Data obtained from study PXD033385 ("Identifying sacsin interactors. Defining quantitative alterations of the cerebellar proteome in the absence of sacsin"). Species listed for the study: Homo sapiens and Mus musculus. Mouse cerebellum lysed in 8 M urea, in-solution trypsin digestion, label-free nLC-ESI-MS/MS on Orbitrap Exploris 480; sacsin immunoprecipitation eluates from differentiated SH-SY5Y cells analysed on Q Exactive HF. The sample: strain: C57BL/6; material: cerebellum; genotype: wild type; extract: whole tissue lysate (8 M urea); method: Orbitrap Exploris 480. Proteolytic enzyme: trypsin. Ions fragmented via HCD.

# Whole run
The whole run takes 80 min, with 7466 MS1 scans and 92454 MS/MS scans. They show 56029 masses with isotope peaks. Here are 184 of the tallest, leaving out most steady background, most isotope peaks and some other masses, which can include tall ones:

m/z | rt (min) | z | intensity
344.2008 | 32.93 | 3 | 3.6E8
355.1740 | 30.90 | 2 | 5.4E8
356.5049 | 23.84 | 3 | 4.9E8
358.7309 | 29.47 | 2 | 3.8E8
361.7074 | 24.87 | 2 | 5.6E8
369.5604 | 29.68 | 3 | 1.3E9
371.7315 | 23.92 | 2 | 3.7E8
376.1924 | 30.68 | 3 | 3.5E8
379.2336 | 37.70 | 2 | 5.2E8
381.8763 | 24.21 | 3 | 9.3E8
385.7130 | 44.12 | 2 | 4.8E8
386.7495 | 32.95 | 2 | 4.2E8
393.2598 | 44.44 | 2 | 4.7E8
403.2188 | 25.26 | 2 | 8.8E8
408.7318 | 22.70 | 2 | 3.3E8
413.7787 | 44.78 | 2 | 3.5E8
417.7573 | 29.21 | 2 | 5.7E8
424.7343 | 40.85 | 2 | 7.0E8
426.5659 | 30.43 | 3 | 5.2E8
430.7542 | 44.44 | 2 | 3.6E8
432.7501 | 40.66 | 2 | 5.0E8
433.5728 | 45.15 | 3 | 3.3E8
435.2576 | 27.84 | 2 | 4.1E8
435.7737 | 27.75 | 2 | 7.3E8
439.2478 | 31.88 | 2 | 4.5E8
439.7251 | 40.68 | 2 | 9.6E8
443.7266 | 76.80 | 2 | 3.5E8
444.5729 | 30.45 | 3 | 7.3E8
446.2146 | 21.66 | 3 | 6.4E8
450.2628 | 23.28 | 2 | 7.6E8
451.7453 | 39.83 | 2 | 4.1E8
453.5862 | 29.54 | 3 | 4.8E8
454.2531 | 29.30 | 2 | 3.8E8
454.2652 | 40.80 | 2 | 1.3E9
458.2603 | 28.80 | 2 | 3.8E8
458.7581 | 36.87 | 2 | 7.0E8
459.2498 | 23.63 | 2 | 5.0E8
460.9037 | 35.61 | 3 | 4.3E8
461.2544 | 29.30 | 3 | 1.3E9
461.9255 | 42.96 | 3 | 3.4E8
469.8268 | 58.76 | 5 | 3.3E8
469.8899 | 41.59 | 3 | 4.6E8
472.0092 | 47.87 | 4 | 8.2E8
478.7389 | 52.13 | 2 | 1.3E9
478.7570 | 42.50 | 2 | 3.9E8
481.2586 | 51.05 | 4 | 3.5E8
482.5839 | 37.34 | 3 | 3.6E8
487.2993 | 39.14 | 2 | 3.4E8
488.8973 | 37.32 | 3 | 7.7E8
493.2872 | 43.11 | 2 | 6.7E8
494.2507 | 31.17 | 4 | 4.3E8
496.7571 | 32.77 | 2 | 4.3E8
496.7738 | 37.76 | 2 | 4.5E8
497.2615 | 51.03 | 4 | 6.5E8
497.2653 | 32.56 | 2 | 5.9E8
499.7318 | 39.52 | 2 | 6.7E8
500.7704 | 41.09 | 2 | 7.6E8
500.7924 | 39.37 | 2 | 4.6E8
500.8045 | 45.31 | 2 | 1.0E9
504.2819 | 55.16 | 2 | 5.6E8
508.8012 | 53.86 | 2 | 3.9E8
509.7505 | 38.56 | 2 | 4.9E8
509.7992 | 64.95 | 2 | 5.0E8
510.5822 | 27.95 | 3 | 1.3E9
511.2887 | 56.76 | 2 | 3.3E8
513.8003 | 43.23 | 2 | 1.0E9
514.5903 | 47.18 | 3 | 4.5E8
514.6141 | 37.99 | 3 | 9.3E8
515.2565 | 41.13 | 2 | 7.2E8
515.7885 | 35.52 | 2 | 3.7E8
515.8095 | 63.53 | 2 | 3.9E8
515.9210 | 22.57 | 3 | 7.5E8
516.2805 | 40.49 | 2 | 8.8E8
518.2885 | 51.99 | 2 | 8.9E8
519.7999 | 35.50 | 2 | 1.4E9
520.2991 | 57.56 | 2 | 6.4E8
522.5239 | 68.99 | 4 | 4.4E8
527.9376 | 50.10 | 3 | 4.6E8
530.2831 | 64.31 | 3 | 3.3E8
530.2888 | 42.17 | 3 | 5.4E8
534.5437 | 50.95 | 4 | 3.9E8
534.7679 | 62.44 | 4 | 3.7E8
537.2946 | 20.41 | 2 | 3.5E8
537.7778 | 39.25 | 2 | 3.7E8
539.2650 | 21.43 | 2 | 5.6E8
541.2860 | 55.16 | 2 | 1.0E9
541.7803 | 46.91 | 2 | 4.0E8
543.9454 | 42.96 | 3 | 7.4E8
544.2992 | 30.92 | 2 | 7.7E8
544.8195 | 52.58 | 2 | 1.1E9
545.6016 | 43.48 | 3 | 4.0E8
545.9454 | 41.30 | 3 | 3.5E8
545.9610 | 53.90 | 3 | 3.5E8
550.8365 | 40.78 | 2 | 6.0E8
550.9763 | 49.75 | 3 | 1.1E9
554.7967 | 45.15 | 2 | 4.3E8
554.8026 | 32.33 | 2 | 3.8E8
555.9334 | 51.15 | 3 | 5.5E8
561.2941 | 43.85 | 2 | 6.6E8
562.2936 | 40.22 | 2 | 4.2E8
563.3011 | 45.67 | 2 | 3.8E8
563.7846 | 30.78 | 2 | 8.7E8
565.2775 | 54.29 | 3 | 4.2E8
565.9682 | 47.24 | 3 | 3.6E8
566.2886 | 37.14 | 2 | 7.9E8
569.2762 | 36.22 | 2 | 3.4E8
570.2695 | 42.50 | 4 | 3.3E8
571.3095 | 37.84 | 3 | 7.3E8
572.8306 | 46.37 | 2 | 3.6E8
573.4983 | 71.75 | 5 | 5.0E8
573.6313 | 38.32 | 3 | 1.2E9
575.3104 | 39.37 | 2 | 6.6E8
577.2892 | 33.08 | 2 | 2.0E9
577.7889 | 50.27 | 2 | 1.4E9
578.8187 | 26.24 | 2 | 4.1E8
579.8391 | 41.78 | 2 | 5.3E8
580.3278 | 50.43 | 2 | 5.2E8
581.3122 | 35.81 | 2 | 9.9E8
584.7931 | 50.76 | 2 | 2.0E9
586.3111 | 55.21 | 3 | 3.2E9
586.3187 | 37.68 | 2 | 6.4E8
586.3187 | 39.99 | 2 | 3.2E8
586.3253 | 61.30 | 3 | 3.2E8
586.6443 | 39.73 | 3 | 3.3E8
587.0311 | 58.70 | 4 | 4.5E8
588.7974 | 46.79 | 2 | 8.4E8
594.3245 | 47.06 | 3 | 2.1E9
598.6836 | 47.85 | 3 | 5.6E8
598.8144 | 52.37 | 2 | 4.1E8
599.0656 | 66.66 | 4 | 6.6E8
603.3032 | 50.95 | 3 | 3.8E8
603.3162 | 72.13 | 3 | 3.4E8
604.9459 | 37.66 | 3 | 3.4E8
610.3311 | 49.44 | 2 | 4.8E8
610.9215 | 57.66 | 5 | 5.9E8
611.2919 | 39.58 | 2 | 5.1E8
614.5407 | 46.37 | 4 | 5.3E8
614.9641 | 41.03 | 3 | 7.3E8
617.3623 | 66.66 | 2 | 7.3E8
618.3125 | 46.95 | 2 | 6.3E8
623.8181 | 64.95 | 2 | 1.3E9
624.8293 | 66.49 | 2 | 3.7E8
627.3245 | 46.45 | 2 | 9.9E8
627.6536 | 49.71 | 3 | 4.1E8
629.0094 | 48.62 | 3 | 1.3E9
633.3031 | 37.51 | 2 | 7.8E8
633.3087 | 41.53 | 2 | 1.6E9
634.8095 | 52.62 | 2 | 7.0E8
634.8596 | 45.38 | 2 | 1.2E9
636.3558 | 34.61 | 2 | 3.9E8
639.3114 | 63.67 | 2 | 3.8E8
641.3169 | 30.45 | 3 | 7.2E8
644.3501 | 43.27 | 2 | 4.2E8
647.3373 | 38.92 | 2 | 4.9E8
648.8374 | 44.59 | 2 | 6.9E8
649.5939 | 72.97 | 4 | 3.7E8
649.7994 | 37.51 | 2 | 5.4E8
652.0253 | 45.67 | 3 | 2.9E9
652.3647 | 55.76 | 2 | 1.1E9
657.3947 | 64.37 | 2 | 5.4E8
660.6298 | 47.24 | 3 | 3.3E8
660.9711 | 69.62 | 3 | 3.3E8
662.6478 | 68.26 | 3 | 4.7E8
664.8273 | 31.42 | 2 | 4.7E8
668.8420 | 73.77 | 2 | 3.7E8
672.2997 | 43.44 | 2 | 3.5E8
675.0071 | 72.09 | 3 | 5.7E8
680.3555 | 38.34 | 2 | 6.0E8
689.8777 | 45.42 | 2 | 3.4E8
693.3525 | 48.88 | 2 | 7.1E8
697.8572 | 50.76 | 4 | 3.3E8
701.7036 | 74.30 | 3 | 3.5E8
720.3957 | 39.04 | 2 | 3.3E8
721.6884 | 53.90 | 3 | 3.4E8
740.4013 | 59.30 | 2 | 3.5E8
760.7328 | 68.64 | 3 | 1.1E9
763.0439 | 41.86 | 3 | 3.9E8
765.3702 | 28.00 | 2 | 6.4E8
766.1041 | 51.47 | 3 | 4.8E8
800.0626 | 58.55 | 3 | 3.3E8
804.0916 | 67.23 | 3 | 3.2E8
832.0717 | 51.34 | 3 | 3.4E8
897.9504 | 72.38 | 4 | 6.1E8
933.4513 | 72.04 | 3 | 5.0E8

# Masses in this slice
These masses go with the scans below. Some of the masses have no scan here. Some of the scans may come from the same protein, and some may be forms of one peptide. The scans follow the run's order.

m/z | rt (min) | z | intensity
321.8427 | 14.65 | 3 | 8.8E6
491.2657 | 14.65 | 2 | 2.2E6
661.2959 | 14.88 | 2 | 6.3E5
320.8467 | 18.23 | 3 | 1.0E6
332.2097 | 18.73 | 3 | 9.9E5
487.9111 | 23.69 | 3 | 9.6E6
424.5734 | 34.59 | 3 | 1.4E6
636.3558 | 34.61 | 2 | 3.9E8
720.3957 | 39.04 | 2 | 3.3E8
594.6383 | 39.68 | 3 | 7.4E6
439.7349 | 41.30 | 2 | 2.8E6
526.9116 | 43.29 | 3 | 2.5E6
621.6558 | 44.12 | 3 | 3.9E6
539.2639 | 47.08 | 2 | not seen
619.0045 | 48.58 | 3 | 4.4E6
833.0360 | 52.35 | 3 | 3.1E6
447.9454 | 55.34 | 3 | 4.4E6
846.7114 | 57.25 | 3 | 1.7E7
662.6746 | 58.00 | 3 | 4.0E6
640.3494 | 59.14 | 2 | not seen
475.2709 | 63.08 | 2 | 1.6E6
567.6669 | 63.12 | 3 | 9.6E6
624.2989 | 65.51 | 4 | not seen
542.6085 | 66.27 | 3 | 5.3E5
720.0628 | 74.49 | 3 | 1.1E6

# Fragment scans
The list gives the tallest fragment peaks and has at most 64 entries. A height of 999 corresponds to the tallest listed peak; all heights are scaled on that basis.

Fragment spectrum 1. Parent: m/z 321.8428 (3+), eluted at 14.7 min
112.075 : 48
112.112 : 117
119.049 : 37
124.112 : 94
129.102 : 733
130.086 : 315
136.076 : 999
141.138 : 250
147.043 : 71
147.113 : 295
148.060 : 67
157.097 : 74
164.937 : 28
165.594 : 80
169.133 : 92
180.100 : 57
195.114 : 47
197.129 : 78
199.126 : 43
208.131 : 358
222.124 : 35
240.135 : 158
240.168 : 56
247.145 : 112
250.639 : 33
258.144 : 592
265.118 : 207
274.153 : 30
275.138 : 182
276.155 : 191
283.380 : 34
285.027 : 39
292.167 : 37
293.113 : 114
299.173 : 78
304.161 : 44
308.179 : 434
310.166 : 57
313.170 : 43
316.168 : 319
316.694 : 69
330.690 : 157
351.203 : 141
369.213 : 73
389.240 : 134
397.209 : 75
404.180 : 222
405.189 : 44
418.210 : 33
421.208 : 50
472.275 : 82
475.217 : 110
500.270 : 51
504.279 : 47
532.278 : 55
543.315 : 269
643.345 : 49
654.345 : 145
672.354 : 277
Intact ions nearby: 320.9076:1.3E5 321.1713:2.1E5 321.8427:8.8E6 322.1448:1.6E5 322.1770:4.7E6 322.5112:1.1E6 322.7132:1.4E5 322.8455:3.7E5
Annotated peaks: y1 +K (147.113), y2 +E (276.155), y3 +L (389.240), y4 +T[-18.0106] (472.275), y5 +A (543.315), y6 +E (672.354), y7++ +Y (418.210), b2 +KY (292.167), b3 +E (421.208), y1-H2O (129.102), y1-NH3 (130.086), y2-H2O (258.144), y6-H2O (654.345), b2-H2O (274.153), b2-NH3 (275.138), b3-NH3 (404.180), b4-NH3 (475.217), p-NH3+++ (316.168), int(T[-18.0106]L-CO) (169.133), int(T[-18.0106]L) (197.129), int(YE-CO) (265.118), int(YE) (293.113), int(EAT[-18.0106]L) (397.209), imm. Y (136.076)
Peptide: KYEAT[-18.0106]LEK (85%)

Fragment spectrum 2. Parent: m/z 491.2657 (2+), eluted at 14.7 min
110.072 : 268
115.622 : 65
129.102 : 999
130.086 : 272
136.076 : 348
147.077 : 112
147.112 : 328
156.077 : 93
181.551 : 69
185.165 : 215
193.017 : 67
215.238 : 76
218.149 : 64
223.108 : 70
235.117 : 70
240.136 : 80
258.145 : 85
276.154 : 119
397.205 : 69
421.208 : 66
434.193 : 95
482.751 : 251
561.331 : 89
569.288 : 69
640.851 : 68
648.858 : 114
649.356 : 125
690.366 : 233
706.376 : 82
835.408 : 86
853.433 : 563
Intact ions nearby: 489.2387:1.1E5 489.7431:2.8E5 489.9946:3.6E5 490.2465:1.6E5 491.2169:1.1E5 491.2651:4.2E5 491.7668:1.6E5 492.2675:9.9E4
Relative to scan 1, this peptide measures about 18.01 Da heavier. Shared peaks include that scan's b3, y1 and y2. Moved by the same mass: that scan's y5 to 561.331, y6 to 690.366.
Annotated peaks: y1 +K (147.112), y2 +E (276.154), y5 +ATL (561.331), y6 +E (690.366), y7 +Y (853.433), b3 +KYE (421.208), b6 +ATL (706.376), b7 +E (835.408), y1-H2O (129.102), y1-NH3 (130.086), y2-H2O (258.145), p-NH3++ (482.751), imm. Y (136.076)
Peptide: KYEATLEK (99%)

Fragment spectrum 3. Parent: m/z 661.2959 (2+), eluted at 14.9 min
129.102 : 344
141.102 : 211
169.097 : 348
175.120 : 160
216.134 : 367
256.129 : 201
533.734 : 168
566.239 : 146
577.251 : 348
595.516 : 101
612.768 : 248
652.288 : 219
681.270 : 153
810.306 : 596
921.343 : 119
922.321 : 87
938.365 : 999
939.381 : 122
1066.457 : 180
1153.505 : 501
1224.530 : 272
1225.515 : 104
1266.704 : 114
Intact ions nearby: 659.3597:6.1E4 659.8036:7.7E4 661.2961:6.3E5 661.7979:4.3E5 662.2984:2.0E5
Annotated peaks: y1 +R (175.120), y4 +EMM (566.239), y5 +D (681.270), y6 +E (810.306), y7 +Q (938.365), y8 +K (1066.457), y8++ (533.734), y9 +S (1153.505), y9++ (577.251), y10 +A (1224.530), y10++ (612.768), b2 +PA (169.097), b3 +S (256.129), y7-NH3 (921.343), a2 (141.102), p-H2O++ (652.288), int(SK) (216.134)
Peptide: PASKQEDEMMR (99%)

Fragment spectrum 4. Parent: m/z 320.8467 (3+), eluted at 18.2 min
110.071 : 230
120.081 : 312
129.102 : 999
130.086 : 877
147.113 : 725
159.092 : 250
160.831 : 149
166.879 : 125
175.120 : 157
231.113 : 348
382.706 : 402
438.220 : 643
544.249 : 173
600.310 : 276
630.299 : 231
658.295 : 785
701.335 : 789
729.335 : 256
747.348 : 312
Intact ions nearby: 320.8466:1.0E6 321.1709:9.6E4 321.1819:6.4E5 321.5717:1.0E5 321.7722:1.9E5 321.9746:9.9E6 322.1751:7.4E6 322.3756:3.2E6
Annotated peaks: no assignments
Peptide: none found

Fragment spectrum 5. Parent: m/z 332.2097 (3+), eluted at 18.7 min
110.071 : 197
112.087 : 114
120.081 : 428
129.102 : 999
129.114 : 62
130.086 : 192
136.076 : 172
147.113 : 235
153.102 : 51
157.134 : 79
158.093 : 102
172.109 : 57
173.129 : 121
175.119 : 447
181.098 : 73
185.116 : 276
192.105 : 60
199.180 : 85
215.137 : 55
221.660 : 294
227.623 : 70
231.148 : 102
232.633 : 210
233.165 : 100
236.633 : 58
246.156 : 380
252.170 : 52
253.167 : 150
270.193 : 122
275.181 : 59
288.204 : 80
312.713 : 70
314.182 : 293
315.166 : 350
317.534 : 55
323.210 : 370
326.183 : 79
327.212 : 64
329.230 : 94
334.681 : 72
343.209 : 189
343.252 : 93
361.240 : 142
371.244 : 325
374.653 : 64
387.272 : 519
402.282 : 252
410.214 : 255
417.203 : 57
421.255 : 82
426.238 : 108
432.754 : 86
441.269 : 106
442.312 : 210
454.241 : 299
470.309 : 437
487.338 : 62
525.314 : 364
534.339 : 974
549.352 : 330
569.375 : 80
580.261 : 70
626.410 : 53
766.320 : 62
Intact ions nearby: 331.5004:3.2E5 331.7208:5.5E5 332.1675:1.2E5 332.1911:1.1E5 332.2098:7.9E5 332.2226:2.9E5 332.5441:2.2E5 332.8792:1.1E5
Annotated peaks: y1 +R (175.119), y2 +A (246.156), y3 +P (343.209), y3++ (172.109), y5 +VT[-18.0106] (525.314), y8++ +RTV (441.269), b2 +LR (270.193), b3 +T (371.244), b4 +V (470.309), b5 +V (569.375), y1-NH3 (158.093), y3-NH3 (326.183), y8-NH3++ (432.754), b2-NH3 (253.167), a4 (442.312), imm. R-NH3 (112.087), imm. R (129.114)
Peptide: LRTVVT[-18.0106]PAR (90%)

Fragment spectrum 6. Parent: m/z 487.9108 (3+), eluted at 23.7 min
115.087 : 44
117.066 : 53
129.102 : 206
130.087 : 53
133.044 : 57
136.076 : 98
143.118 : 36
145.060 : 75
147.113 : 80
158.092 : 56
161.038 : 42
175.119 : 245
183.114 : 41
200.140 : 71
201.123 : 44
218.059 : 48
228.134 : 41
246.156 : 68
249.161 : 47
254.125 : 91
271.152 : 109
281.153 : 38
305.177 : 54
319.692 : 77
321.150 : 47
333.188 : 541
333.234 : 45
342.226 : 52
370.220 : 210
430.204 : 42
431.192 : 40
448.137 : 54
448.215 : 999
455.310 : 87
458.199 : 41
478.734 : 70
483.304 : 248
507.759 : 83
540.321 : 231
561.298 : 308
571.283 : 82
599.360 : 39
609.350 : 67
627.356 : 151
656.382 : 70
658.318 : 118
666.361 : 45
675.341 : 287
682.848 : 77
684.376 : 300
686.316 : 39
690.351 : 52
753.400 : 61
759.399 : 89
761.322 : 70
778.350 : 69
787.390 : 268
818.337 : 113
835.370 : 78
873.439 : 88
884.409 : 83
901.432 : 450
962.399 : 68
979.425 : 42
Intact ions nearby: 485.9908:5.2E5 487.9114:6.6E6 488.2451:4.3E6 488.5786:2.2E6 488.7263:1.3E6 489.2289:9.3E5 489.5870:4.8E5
Annotated peaks: y1 +R (175.119), y2 +A (246.156), y3 +S (333.188), y4 +D (448.215), y5 +L (561.298), y5++ (281.153), y6 +N (675.341), y7 +C (778.350), y8 +G (835.370), y10 +GS (979.425), b2 +NR (271.152), b3 +V (370.220), b4 +I (483.304), b5 +G (540.321), b6 +S (627.356), b7 +G (684.376), b8 +C (787.390), b9 +N (901.432), b10++ +L (507.759), y1-NH3 (158.092), y4-H2O (430.204), y4-NH3 (431.192), y6-NH3 (658.318), y7-NH3 (761.322), y8-NH3 (818.337), y10-NH3 (962.399), b2-NH3 (254.125), b6-H2O (609.350), b6-H2O++ (305.177), b7-H2O (666.361), b9-NH3 (884.409), a3 (342.226), a4 (455.310), a6 (599.360), a7 (656.382), a9 (873.439), int(GS-CO) (117.066), int(GC-CO) (133.044), int(GS) (145.060), int(GC) (161.038), int(NL-CO) (200.140), int(CN) (218.059), int(NL) (228.134)
Peptide: NRVIGSGCNLDSAR (99%)

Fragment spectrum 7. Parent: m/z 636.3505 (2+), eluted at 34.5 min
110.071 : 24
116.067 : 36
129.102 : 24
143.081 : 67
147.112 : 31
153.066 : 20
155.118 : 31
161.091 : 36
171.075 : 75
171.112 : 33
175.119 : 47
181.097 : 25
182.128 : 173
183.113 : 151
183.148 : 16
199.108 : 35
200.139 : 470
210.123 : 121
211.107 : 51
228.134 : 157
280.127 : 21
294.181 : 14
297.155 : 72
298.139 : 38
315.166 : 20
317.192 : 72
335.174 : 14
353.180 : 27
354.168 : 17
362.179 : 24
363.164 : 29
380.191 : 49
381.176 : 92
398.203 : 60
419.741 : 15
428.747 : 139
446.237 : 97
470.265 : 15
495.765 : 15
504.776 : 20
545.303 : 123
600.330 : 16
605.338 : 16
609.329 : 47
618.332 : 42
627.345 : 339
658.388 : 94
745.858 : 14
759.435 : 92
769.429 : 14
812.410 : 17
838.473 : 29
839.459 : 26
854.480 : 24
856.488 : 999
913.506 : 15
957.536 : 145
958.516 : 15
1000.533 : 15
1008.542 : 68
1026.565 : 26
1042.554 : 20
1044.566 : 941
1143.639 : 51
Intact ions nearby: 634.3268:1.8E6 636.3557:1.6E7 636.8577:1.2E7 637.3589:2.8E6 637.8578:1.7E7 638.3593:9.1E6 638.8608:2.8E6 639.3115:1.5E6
Annotated peaks: y1 +R (175.119), y3 +AA (317.192), y4 +E (446.237), y5 +V (545.303), y6 +L (658.388), y7 +T (759.435), y8 +P (856.488), y8++ (428.747), y9 +T (957.536), y10 +S (1044.566), y11 +V (1143.639), b2 +QV (228.134), b3 +S (315.166), y8-H2O (838.473), y8-NH3 (839.459), y8-H2O++ (419.741), y9-H2O++ (470.265), b2-H2O (210.123), b2-NH3 (211.107), b3-H2O (297.155), b3-NH3 (298.139), b4-H2O (398.203), b10-H2O (1008.542), a2 (200.139), p-H2O++ (627.345), int(AA) (143.081), int(TP-CO) (171.112), int(TP-H2O) (181.097), int(TP) (199.108)
Peptide: QVSTPTLVEAAR (99%)

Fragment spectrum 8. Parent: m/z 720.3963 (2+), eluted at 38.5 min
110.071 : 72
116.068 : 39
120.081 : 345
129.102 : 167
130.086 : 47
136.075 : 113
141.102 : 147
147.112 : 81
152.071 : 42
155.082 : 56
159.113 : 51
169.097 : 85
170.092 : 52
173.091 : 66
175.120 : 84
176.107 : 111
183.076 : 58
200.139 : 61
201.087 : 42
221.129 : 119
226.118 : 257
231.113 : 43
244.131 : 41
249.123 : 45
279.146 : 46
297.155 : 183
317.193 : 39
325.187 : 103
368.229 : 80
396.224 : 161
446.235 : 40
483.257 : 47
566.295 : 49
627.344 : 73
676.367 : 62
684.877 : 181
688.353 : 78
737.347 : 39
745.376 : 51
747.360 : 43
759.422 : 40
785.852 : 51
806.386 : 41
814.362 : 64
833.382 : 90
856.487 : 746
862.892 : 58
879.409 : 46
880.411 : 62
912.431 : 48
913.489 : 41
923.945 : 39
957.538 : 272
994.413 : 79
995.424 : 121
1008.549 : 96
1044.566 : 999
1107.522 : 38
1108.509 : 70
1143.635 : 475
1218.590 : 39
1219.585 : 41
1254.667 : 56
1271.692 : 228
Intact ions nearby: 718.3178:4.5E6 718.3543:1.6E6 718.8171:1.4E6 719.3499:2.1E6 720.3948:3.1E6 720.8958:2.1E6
Compared with scan 7, the neutral mass is about 168.09 Da heavier. Shared peaks include that scan's y1, y3, y4, y8, y9, y10 and y11. Shifted by that mass: that scan's b2 to 396.224 (b4 here), b3 to 483.257 (b5 here).
Annotated peaks: y1 +R (175.120), y3 +AA (317.193), y4 +E (446.235), y8 (856.487), y9 +T (957.538), y10 +S (1044.566), y11 +V (1143.635), y12 +Q (1271.692), y13++ +P (684.877), b2 +AP (169.097), b3 +Q (297.155), b4 +V (396.224), b5 +S (483.257), y12-NH3 (1254.667), y12-H2O++ (627.344), y13-NH3++ (676.367), b3-H2O (279.146), b6-H2O (566.295), a2 (141.102), a4 (368.229), int(EA-CO) (173.091), int(EA-H2O) (183.076), int(EA) (201.087), int(PQ) (226.118), int(PQV) (325.187)
Peptide: APQVSTPTLVEAAR (99%)

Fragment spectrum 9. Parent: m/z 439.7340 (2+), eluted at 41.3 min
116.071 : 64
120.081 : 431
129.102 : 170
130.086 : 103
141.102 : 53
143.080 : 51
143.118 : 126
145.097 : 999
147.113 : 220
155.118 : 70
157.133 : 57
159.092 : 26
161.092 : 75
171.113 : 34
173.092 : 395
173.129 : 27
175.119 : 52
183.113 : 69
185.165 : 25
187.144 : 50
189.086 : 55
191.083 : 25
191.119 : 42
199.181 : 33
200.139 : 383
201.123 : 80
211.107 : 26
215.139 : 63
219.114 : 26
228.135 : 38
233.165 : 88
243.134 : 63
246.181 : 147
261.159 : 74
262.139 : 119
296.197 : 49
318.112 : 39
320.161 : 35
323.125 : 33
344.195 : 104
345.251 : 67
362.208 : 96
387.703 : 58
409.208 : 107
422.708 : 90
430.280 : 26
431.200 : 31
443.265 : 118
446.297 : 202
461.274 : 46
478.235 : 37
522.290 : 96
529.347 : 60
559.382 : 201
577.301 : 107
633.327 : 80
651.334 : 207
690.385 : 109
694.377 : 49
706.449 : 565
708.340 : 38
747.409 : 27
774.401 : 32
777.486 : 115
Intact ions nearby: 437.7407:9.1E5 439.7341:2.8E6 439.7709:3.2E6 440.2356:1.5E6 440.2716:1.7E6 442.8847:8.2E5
Annotated peaks: y1 +K (147.113), y2 +D (262.139), y3 +F (409.208), y4 +L (522.290), y5 +E (651.334), b2 +NI (228.135), y1-H2O (129.102), y1-NH3 (130.086), y5-H2O (633.327), b2-NH3 (211.107), a2 (200.139), imm. F (120.081)
Peptide: NIELFDK (98%)
Likely also present: TAFLTVVK/2 at m/z 439.77, with b2 (173.092), y2 (246.181), b3 (320.161), y3 (345.251), y4 (446.297), y5 (559.382), y6 (706.449), y7 (777.486)

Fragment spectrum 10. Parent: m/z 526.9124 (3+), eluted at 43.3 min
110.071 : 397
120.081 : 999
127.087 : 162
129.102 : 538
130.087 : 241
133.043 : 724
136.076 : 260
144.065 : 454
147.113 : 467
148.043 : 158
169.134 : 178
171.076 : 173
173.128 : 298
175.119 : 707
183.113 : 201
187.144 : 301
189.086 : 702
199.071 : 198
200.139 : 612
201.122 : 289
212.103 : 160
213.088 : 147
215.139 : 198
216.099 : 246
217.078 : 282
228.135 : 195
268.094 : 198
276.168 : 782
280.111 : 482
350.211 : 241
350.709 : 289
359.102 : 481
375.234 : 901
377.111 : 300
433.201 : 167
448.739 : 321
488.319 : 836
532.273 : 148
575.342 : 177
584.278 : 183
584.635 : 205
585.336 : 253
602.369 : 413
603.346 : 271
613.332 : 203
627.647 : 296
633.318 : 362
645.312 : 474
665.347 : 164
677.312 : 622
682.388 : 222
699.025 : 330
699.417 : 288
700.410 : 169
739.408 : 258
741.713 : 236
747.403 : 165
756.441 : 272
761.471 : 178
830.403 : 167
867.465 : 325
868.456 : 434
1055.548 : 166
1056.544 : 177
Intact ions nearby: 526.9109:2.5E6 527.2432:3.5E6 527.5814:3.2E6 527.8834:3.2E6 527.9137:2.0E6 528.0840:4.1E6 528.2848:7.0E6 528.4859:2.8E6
Annotated peaks: y1 +R (175.119), y2 +T (276.168), y3 +V (375.234), y4 +L (488.319), y5 +N (602.369), y6 +P (699.417), y6++ (350.211), y7 +G (756.441), y10 +ST[-18.0106]E (1055.548), b2 +DT (217.078), b3 +C[+57.0215] (377.111), y5-NH3 (585.336), y6-NH3 (682.388), y7-NH3 (739.408), y8-H2O (867.465), y8-NH3 (868.456), b2-H2O (199.071), b3-H2O (359.102), a2 (189.086), int(ST[-18.0106]) (171.076), int(VT-CO) (173.128), int(VT-H2O) (183.113), int(NL-CO) (200.139), int(VT) (201.122), int(PN) (212.103), int(T[-18.0106]E) (213.088), int(NL) (228.135), imm. F (120.081), imm. C(cam) (133.043), y10 iso1 (1056.544)
Peptide: DTC[+57.0215]FST[-18.0106]EGPNLVTR (40%); DTC[+57.0215]FSTE[-18.0106]GPNLVTR (25%); DTC[+57.0215]FS[-18.0106]TEGPNLVTR (20%)
The site of the modification is ambiguous.

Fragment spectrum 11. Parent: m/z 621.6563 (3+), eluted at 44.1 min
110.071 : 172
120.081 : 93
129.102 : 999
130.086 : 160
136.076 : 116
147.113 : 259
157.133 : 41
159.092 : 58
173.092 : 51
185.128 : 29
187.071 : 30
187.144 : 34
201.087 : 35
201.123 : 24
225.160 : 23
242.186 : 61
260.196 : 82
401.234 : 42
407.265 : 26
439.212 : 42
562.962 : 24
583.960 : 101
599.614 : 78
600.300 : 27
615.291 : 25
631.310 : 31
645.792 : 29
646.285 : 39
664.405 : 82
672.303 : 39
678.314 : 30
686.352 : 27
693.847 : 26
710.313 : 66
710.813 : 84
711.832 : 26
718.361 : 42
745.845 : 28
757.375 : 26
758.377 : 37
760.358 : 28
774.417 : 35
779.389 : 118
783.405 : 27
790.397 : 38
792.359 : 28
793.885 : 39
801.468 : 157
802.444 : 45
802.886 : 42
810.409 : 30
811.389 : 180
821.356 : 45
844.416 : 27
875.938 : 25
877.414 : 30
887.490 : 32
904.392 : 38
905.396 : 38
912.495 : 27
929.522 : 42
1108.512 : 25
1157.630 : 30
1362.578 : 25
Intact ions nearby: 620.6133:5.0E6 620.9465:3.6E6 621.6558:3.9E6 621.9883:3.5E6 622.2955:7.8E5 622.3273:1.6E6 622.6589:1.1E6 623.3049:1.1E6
Annotated peaks: y1 +K (147.113), y2 +L (260.196), y3 +F (407.265), y6 +GSL (664.405), y7 +H (801.468), y7++ (401.234), y8 +Q (929.522), y10 +DL (1157.630), y12++ +MM[+15.9949] (718.361), y14++ +GE (811.389), y15+++ +K (583.960), b2 +LK (242.186), b7 (821.356), b12++ (672.303), y1-H2O (129.102), y1-NH3 (130.086), y8-NH3 (912.495), y14-CH4SO++ (779.389), b2-NH3 (225.160), imm. H (110.071), imm. F (120.081)
Peptide: LKGEMM[+15.9949]DLQHGSLFLK (55%); LKGEM[+15.9949]MDLQHGSLFLK (45%)
The site of the modification is ambiguous.

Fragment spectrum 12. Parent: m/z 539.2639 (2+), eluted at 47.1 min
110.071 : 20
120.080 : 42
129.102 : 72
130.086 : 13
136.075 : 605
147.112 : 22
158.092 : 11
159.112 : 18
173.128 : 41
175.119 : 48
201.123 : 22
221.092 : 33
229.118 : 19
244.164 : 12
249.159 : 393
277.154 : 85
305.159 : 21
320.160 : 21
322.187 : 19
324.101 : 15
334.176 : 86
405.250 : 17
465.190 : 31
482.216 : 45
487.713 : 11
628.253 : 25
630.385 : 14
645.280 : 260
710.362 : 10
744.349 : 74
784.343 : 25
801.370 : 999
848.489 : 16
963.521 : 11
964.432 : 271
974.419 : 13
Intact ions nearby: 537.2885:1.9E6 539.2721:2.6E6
Annotated peaks: y1 +R (175.119), y2 +F (322.187), y3 +C[+57.0215] (482.216), y4 +Y (645.280), y5 +V (744.349), y6 +G (801.370), y7 +Y (964.432), b2 +LY (277.154), b3 +G (334.176), y1-NH3 (158.092), y2-NH3 (305.159), y3-NH3 (465.190), y4-NH3 (628.253), y6-NH3 (784.343), a2 (249.159), int(YG) (221.092), int(YGV) (320.160), int(YC[+57.0215]) (324.101), imm. F (120.080), imm. Y (136.075)
Peptide: LYGVYC[+57.0215]FR (99%)

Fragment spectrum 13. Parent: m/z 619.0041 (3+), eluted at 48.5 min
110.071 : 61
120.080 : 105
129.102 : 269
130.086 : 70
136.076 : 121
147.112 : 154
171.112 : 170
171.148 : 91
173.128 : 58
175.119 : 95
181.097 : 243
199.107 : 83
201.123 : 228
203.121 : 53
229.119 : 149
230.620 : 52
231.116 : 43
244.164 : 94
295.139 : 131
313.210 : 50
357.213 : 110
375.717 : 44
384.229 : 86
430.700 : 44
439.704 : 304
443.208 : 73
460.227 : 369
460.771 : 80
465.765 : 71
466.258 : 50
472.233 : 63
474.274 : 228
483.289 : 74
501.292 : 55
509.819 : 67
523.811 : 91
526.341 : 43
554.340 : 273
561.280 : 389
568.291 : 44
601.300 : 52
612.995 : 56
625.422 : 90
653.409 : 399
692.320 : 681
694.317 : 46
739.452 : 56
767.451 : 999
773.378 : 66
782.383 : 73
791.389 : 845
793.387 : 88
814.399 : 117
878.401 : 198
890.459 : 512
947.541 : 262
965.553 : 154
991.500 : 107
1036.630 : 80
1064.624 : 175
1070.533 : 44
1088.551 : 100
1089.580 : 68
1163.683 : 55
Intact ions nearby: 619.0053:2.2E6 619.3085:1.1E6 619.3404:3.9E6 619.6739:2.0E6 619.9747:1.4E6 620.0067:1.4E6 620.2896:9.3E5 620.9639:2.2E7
Annotated peaks: y1 +R (175.119), y4 +PMG (460.227), y4++ (230.620), y5 +T (561.280), y6 +M (692.320), y7 +V (791.389), y8 +V (890.459), y9 +T (991.500), y10 +P (1088.551), b5 (554.340), b6 +V (653.409), b7 +N (767.451), b7++ (384.229), b9 +PT (965.553), b10 +V (1064.624), b11 +V (1163.683), y4-NH3 (443.208), y7-H2O (773.378), b7-NH3++ (375.717), b9-H2O (947.541), b9-H2O++ (474.274), b10-H2O++ (523.811), a5 (526.341), a7 (739.452), a10 (1036.630), p-H2O+++ (612.995), int(AV) (171.112), int(TV-CO) (173.128), int(PT-H2O) (181.097), int(PT) (199.107), int(TV) (201.123), int(VM-CO) (203.121), int(VM) (231.116)
Peptide: IRVNAVNPTVVMTPMGR (99%)

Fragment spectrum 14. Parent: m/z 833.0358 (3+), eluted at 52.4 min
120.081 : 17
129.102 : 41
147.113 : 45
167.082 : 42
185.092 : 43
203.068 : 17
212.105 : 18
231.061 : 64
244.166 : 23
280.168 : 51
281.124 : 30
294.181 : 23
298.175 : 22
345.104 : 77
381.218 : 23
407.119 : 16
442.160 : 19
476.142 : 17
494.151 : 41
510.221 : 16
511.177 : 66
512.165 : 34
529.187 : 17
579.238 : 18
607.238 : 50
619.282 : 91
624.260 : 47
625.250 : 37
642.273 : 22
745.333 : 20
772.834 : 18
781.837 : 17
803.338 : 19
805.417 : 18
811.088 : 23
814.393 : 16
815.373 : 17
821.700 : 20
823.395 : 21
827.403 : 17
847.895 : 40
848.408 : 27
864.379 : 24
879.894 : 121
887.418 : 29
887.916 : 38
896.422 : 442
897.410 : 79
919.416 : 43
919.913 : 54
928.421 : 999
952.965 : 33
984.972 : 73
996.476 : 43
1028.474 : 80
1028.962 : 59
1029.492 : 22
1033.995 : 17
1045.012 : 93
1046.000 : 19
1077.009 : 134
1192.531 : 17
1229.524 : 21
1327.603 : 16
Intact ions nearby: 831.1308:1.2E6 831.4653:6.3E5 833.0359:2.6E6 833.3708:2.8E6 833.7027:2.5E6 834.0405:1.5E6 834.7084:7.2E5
Annotated peaks: y1 +K (147.113), y2 +F (294.181), y3 +S (381.218), y7 (803.338), y11 (1229.524), y15++ (879.894), y16++ +P (928.421), y17++ +L (984.972), y18++ +S (1028.474), y19++ +P (1077.009), b2 +DD (231.061), b3 +N (345.104), b4 +P (442.160), b5 +S (529.187), b6 +L (642.273), b15++ (847.895), y1-H2O (129.102), y16-CH4SO++ (896.422), y16-H2O++ (919.416), y16-NH3++ (919.913), y17-CH4SO++ (952.965), y18-CH4SO++ (996.476), y19-CH4SO++ (1045.012), b5-H2O (511.177), b5-NH3 (512.165), b6-H2O (624.260), b6-NH3 (625.250), a2 (203.068), int(PS-H2O) (167.082), int(PS) (185.092), int(NP) (212.105), int(PSL-H2O) (280.168), int(PSL) (298.175), imm. F (120.081)
Peptide: DDNPSLPPFERPEAEAM[+15.9949]CTSFK (98%)

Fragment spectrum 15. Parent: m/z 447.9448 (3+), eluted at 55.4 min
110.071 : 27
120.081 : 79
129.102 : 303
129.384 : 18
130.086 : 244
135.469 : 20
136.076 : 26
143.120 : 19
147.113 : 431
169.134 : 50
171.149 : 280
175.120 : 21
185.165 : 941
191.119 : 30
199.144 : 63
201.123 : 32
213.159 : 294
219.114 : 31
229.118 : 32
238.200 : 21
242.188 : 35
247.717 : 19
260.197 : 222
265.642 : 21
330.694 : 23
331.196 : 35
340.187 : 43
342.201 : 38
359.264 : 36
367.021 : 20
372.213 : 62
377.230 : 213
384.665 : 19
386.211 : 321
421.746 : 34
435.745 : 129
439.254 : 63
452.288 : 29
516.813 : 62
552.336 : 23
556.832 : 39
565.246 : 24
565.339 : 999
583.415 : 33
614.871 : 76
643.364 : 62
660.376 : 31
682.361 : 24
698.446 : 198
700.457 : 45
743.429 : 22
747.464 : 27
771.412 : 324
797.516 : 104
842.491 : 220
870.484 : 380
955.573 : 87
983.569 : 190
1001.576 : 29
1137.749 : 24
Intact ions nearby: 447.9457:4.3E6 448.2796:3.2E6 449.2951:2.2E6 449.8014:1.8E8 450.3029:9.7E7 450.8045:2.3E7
Annotated peaks: y1 +K (147.113), y2 +L (260.197), y3 +V (359.264), y6 +FLQ (747.464), y7++ +R (452.288), y8++ +E (516.813), y9++ +P (565.339), y9+++ (377.230), y10++ +V (614.871), b2 +IV (213.159), b4 +PE (439.254), b8 (983.569), y1-H2O (129.102), y1-NH3 (130.086), y2-H2O (242.188), y9-NH3++ (556.832), a2 (185.165), a8 (955.573), int(PERFLQ) (771.412), imm. F (120.081)
Peptide: IVPERFLQVLK (90%); IVPERFQLVLK (10%)
The order of two neighbouring residues is in doubt.

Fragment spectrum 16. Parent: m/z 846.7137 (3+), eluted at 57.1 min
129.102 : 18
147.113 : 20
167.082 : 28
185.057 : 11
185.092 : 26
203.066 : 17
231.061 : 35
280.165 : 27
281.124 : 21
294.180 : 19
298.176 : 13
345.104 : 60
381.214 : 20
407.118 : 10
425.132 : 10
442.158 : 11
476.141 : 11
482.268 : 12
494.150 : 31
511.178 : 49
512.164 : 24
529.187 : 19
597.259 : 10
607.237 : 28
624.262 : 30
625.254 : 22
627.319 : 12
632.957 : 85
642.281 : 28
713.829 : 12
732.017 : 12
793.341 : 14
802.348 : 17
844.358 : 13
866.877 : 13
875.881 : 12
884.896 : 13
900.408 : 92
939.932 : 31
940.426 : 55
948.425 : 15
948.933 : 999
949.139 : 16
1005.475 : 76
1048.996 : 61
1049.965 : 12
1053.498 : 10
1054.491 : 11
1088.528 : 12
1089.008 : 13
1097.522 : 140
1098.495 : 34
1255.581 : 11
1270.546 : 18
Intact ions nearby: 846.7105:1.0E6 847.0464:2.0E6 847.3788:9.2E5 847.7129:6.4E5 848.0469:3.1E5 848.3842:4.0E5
Relative to scan 14, this peptide measures about 41.03 Da heavier. Shared peaks include scan 14's b2, b3, b4, b5, b6, y1, y2 and y3. Moved by the same mass, divided by the ion's charge: that scan's y11 to 1270.546, y15++ to 900.408, y17++ to 1005.475, y18++ to 1048.996, y19++ to 1097.522.
Annotated peaks: y1 +K (147.113), y2 +F (294.180), y3 +S (381.214), y4 +T (482.268), y11 (1270.546), y12++ +R (713.829), y15++ +PFE (900.408), y17++ +LP (1005.475), y18++ +S (1048.996), y19++ +P (1097.522), y19+++ (732.017), b2 +DD (231.061), b3 +N (345.104), b4 +P (442.158), b5 +S (529.187), b6 +L (642.281), b17++ (948.933), y1-H2O (129.102), y19-H2O++ (1088.528), y19-NH3++ (1089.008), b4-NH3 (425.132), b5-H2O (511.178), b5-NH3 (512.164), b6-H2O (624.262), b6-NH3 (625.254), b17-H2O++ (939.932), a2 (203.066), int(PS-H2O) (167.082), int(PS) (185.092), int(PSL-H2O) (280.165), int(PSL) (298.176), b17-H2O++ iso1 (940.426)
Peptide: DDNPSLPPFERPEAEAMC[+57.0215]TSFK (99%)

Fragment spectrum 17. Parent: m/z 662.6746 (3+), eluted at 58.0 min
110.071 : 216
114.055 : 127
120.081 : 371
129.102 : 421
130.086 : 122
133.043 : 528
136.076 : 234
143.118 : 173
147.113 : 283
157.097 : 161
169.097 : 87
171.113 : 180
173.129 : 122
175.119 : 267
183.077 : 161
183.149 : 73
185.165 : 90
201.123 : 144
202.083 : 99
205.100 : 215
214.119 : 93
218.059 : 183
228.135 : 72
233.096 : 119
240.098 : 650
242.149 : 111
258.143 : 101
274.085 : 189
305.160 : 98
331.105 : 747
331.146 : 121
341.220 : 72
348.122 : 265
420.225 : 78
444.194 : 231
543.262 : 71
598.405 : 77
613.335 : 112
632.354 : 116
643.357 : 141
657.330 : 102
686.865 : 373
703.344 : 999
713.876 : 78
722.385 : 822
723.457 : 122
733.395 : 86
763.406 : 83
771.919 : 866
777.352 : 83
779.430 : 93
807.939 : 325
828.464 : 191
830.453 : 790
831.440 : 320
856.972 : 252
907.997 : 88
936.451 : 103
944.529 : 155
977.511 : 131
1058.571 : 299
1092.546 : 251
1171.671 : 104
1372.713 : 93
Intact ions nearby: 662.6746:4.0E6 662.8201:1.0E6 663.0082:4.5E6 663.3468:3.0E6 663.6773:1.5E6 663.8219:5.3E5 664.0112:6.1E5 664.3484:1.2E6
Annotated peaks: y1 +K (147.113), y3 +C[+57.0215]L (420.225), y6 +PGE (703.344), y7 +K (831.440), y8 +L (944.529), y9 +N (1058.571), y10 +L (1171.671), y11++ +N (643.357), y12 +S (1372.713), y12++ (686.865), y13++ +A (722.385), y14++ +V (771.919), y15++ +L (828.464), y16++ +G (856.972), b1 +[+42.0106]-A (114.055), b2 +C[+57.0215] (274.085), b3 +G (331.105), b4 +L (444.194), b5 +V (543.262), y1-H2O (129.102), y1-NH3 (130.086), y13-NH3++ (713.876), y14-NH3++ (763.406), int(GL-CO) (143.118), int(GL) (171.113), int(SN) (202.083), int(C[+57.0215]G) (218.059), int(NL) (228.135), int(VAS) (258.143), int(C[+57.0215]GL) (331.146), int(LNL) (341.220), imm. C(cam) (133.043)
Peptide: [+42.0106]-AC[+57.0215]GLVASNLNLKPGEC[+57.0215]LK (99%)

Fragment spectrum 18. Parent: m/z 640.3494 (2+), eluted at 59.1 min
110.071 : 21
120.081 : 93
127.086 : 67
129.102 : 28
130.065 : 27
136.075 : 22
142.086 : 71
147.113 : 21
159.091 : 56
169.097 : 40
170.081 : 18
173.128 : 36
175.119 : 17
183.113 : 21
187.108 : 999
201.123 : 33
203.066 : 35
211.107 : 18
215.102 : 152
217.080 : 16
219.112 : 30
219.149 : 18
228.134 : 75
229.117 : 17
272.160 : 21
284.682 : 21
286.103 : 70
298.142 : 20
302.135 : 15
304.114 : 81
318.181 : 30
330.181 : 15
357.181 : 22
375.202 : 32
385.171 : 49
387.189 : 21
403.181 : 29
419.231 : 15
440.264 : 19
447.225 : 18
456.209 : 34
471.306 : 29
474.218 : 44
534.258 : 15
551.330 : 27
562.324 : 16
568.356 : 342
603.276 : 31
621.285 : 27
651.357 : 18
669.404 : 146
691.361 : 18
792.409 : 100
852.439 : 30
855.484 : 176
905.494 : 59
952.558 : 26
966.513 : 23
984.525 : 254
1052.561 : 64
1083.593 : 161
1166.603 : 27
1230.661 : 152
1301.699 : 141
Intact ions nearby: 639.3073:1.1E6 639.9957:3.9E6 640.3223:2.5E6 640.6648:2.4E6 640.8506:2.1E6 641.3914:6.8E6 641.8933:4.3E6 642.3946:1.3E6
Annotated peaks: y1 +K (147.113), y5 (562.324), y6 +E (691.361), y7 +T (792.409), y8 +L (905.494), y9 +F (1052.561), y10 +N (1166.603), b2 +IN (228.134), b3 +F (375.202), y1-H2O (129.102), b2-NH3 (211.107), imm. F (120.081)
Peptide: INFLTELNSTK (90%)

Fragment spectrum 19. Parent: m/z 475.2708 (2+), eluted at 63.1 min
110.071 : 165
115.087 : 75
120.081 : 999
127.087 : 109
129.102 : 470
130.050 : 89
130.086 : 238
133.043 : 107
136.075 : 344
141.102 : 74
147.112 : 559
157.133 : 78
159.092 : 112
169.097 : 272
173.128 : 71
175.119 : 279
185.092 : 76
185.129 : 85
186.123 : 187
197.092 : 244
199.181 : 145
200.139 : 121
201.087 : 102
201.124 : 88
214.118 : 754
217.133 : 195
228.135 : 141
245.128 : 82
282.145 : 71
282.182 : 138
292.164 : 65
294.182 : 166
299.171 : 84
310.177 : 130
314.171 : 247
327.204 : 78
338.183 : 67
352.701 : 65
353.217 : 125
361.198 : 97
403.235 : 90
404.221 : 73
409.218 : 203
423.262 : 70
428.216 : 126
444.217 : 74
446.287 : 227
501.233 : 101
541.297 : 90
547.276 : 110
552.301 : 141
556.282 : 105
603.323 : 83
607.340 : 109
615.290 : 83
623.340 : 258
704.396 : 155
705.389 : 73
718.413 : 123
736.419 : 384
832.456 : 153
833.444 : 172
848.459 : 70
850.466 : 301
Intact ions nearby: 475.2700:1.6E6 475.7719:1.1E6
Annotated peaks: y1 +K (147.112), y2 +F (294.182), y6 (736.419), y7 +N (850.466), b2 +VN (214.118), y1-H2O (129.102), y1-NH3 (130.086), y6-H2O (718.413), y7-H2O (832.456), y7-NH3 (833.444), b2-NH3 (197.092), a2 (186.123), imm. F (120.081)
Peptide: VNSLELFK (90%); VNLSELFK (5%)
The order of two neighbouring residues is in doubt.

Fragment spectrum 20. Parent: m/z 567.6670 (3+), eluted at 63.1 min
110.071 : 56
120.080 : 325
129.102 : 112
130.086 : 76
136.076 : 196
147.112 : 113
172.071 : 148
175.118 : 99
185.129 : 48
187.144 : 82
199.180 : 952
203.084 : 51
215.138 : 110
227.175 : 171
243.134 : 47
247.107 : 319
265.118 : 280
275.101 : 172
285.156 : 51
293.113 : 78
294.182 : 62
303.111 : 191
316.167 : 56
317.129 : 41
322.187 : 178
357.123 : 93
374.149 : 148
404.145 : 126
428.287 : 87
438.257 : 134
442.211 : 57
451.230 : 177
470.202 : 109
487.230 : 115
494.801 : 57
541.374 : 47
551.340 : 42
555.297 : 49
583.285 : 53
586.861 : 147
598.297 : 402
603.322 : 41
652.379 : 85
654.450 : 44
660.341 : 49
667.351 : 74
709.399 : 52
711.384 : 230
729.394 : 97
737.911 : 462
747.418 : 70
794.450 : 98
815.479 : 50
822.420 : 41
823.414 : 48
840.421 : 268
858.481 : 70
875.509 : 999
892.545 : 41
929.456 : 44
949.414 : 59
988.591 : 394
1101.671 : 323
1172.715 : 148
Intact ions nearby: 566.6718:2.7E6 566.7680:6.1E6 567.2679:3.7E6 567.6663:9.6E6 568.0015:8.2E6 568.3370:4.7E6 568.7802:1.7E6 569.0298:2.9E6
Annotated peaks: y1 +K (147.112), y2 +F (294.182), y7 (875.509), y7++ (438.257), y8 +L (988.591), y8++ (494.801), y9 +L (1101.671), y9++ (551.340), y10 +A (1172.715), y10++ (586.861), y11++ +M (652.379), y12++ +N (709.399), y13++ +G (737.911), y14++ +I (794.450), b2 +LI (227.175), y1-H2O (129.102), y1-NH3 (130.086), y7-NH3 (858.481), y13-NH3++ (729.394), b6-NH3 (583.285), a2 (199.180), int(GN) (172.071), int(AL) (185.129), int(MA) (203.084), int(IGN) (285.156), int(GNM) (303.111), int(MAL) (316.167), int(NMA) (317.129), int(GNMA) (374.149), imm. F (120.080)
Peptide: LIGNMALLPLRSQFK (70%); LIGNMALLPIRSQFK (30%)
These differ only by I and L, which have the same mass.
Likely also present: EYELFEFR/2 at m/z 566.77, with y1 (175.118), b2 (293.113), y2 (322.187), y3 (451.230), y4 (598.297), y5 (711.384), y6 (840.421)

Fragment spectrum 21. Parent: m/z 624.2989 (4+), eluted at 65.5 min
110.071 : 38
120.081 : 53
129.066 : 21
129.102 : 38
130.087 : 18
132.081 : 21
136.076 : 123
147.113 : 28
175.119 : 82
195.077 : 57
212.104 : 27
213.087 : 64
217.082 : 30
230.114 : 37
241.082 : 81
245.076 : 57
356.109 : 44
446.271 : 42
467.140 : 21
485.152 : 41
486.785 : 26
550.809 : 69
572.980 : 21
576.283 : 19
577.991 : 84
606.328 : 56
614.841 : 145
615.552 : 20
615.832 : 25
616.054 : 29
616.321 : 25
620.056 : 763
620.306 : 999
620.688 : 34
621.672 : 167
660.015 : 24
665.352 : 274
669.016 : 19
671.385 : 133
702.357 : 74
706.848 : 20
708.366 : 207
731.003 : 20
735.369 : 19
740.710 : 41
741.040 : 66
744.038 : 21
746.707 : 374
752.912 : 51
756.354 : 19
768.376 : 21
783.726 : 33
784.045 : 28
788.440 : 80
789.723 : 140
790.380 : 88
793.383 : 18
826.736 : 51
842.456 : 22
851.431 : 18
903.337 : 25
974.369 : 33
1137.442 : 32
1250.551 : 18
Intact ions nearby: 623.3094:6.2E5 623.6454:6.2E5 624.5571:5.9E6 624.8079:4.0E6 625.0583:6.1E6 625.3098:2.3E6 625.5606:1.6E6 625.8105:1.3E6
Annotated peaks: y1 +R (175.119), y4 +TGL (446.271), y8++ (486.785), y9++ +Q (550.809), y10++ +Q (614.841), y11++ +L (671.385), y12++ +Y (752.912), y13++ +A (788.440), y14+++ +R (577.991), b2 +[-17.0265]-QE (241.082), b3 +D (356.109), b4 +E (485.152), y7-NH3 (842.456), y10-NH3++ (606.328), b4-H2O (467.140), a2 (213.087), imm. Y (136.076)
Peptide: [-17.0265]-QEDEMM[+15.9949]RAYLQQLRQETGLR (50%); [-17.0265]-QEDEM[+15.9949]MRAYLQQLRQETGLR (45%)
The site of the modification is ambiguous.

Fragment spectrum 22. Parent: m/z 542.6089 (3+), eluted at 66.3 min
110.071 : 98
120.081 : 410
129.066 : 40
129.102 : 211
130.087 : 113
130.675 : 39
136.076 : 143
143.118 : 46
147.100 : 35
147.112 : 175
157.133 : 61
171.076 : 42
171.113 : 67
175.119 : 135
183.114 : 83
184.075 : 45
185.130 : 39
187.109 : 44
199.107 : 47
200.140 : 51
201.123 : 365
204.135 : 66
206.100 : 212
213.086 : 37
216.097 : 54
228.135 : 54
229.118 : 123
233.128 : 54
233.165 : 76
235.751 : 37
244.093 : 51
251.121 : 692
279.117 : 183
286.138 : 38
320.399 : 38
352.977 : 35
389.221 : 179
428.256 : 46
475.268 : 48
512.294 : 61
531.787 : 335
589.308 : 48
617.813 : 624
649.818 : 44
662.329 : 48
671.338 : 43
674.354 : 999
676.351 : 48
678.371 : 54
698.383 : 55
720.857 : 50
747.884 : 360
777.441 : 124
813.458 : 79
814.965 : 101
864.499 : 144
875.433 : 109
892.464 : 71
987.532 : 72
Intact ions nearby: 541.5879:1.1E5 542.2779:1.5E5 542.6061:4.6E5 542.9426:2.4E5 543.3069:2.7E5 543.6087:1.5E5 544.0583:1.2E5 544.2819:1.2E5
Annotated peaks: y1 +R (175.119), y5 (678.371), y6 +V (777.441), y6++ (389.221), y7 +D (892.464), y9++ +AV (531.787), y10++ +D (589.308), y11++ +G (617.813), y12++ +L (674.354), y13++ +F (747.884), b2 +MF (279.117), y7-NH3 (875.433), a2 (251.121), int(LG-CO) (143.118), int(LG) (171.113), int(GDA) (244.093), int(LGD) (286.138), imm. F (120.081)
Peptide: MFLGDAVDVFEARR (99%)

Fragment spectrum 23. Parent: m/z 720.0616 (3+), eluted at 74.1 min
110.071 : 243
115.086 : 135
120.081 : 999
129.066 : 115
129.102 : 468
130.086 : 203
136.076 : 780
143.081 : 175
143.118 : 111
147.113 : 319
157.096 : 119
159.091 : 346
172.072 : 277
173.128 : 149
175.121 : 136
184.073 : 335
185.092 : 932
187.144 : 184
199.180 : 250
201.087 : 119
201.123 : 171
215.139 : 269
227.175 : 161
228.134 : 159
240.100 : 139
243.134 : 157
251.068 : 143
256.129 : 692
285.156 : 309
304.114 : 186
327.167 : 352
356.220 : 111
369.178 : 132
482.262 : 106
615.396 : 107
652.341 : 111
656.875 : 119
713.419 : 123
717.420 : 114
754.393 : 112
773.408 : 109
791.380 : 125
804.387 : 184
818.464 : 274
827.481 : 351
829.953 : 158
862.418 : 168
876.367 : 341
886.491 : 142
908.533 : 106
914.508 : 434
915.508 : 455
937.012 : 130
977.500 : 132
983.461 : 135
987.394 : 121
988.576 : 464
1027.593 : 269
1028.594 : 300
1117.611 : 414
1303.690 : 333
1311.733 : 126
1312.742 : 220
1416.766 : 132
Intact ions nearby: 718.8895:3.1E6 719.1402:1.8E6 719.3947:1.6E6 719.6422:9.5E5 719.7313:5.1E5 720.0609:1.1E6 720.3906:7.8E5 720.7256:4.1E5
Annotated peaks: y1 +K (147.113), y6 (717.420), y7 +T (818.464), y9 +GL (988.576), y10 +E (1117.611), y11 +W (1303.690), y11++ (652.341), y12 +L (1416.766), y13++ +E (773.408), y14++ +I (829.953), y15++ +L (886.491), y16++ +T (937.012), b2 +NG (172.072), b3 +L (285.156), y1-H2O (129.102), y1-NH3 (130.086), y8-NH3 (914.508), b4-NH3 (369.178), b5-NH3 (482.262), int(LIE) (356.220), imm. W (159.091), y8-NH3 iso1 (915.508)
Peptide: NGLTLIELWEGLTVDDIKK as its M+1 isotope (90%)

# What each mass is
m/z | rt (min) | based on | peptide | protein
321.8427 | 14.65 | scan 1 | KYEAT[-18.0106]LEK | Alb
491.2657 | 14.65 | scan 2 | KYEATLEK | Alb
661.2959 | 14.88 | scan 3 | PASKQEDEMMR | Arpc3
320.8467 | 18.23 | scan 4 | no label | -
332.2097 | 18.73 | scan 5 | LRTVVT[-18.0106]PAR | Lypla2
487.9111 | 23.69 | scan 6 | NRVIGSGCNLDSAR | Ldha (or a close relative)
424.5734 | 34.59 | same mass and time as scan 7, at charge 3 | QVSTPTLVEAAR | Alb
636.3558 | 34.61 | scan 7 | QVSTPTLVEAAR | Alb
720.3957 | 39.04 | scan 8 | APQVSTPTLVEAAR | Alb
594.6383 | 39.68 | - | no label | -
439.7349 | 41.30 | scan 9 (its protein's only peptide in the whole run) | NIELFDK | Kctd13 (or a close relative) (rests on one peptide)
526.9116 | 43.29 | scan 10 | DTC[+57.0215]FST[-18.0106]EGPNLVTR (site uncertain) | Alb
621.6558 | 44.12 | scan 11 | LKGEMM[+15.9949]DLQHGSLFLK (site uncertain) | Ldha
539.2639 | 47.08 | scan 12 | LYGVYC[+57.0215]FR | Hapln1
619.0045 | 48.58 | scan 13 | IRVNAVNPTVVMTPMGR | Dcxr
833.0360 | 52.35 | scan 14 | DDNPSLPPFERPEAEAM[+15.9949]CTSFK | Alb
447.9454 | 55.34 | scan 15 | IVPERFLQVLK | Hsd17b11
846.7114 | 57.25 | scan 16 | DDNPSLPPFERPEAEAMC[+57.0215]TSFK | Alb
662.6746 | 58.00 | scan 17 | [+42.0106]-AC[+57.0215]GLVASNLNLKPGEC[+57.0215]LK | Lgals1
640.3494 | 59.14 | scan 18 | INFLTELNSTK | Grid2ip
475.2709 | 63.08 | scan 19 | VNSLELFK | Ccdc171
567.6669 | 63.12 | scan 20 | LIGNMALLPLRSQFK (I or L uncertain) | Arpc3
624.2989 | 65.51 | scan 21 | [-17.0265]-QEDEMM[+15.9949]RAYLQQLRQETGLR (site uncertain) | Arpc3
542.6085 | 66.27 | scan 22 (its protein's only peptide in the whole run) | MFLGDAVDVFEARR | Nup58 (rests on one peptide)
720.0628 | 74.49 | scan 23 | NGLTLIELWEGLTVDDIKK as its M+1 isotope | Oxct1

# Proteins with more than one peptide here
- Scans 1, 2, 7, 8, 10, 14 and 16: 5 peptides of Albumin (Alb, P07724). These scans cover residues 131-152, 376-383, 439-452 and 589-602 of its 608 residues.
- Scans 3, 20 and 21: 3 peptides of Actin-related protein 2/3 complex subunit 3 (Arpc3, Q9JM76). These scans cover residues 15-29 and 120-143 of its 178 residues.
- Scans 6 and 11: 2 peptides of L-lactate dehydrogenase A chain (Ldha, P06151). These scans cover residues 58-73 and 156-169 of its 332 residues. 1 of the peptides could also come from a close relative.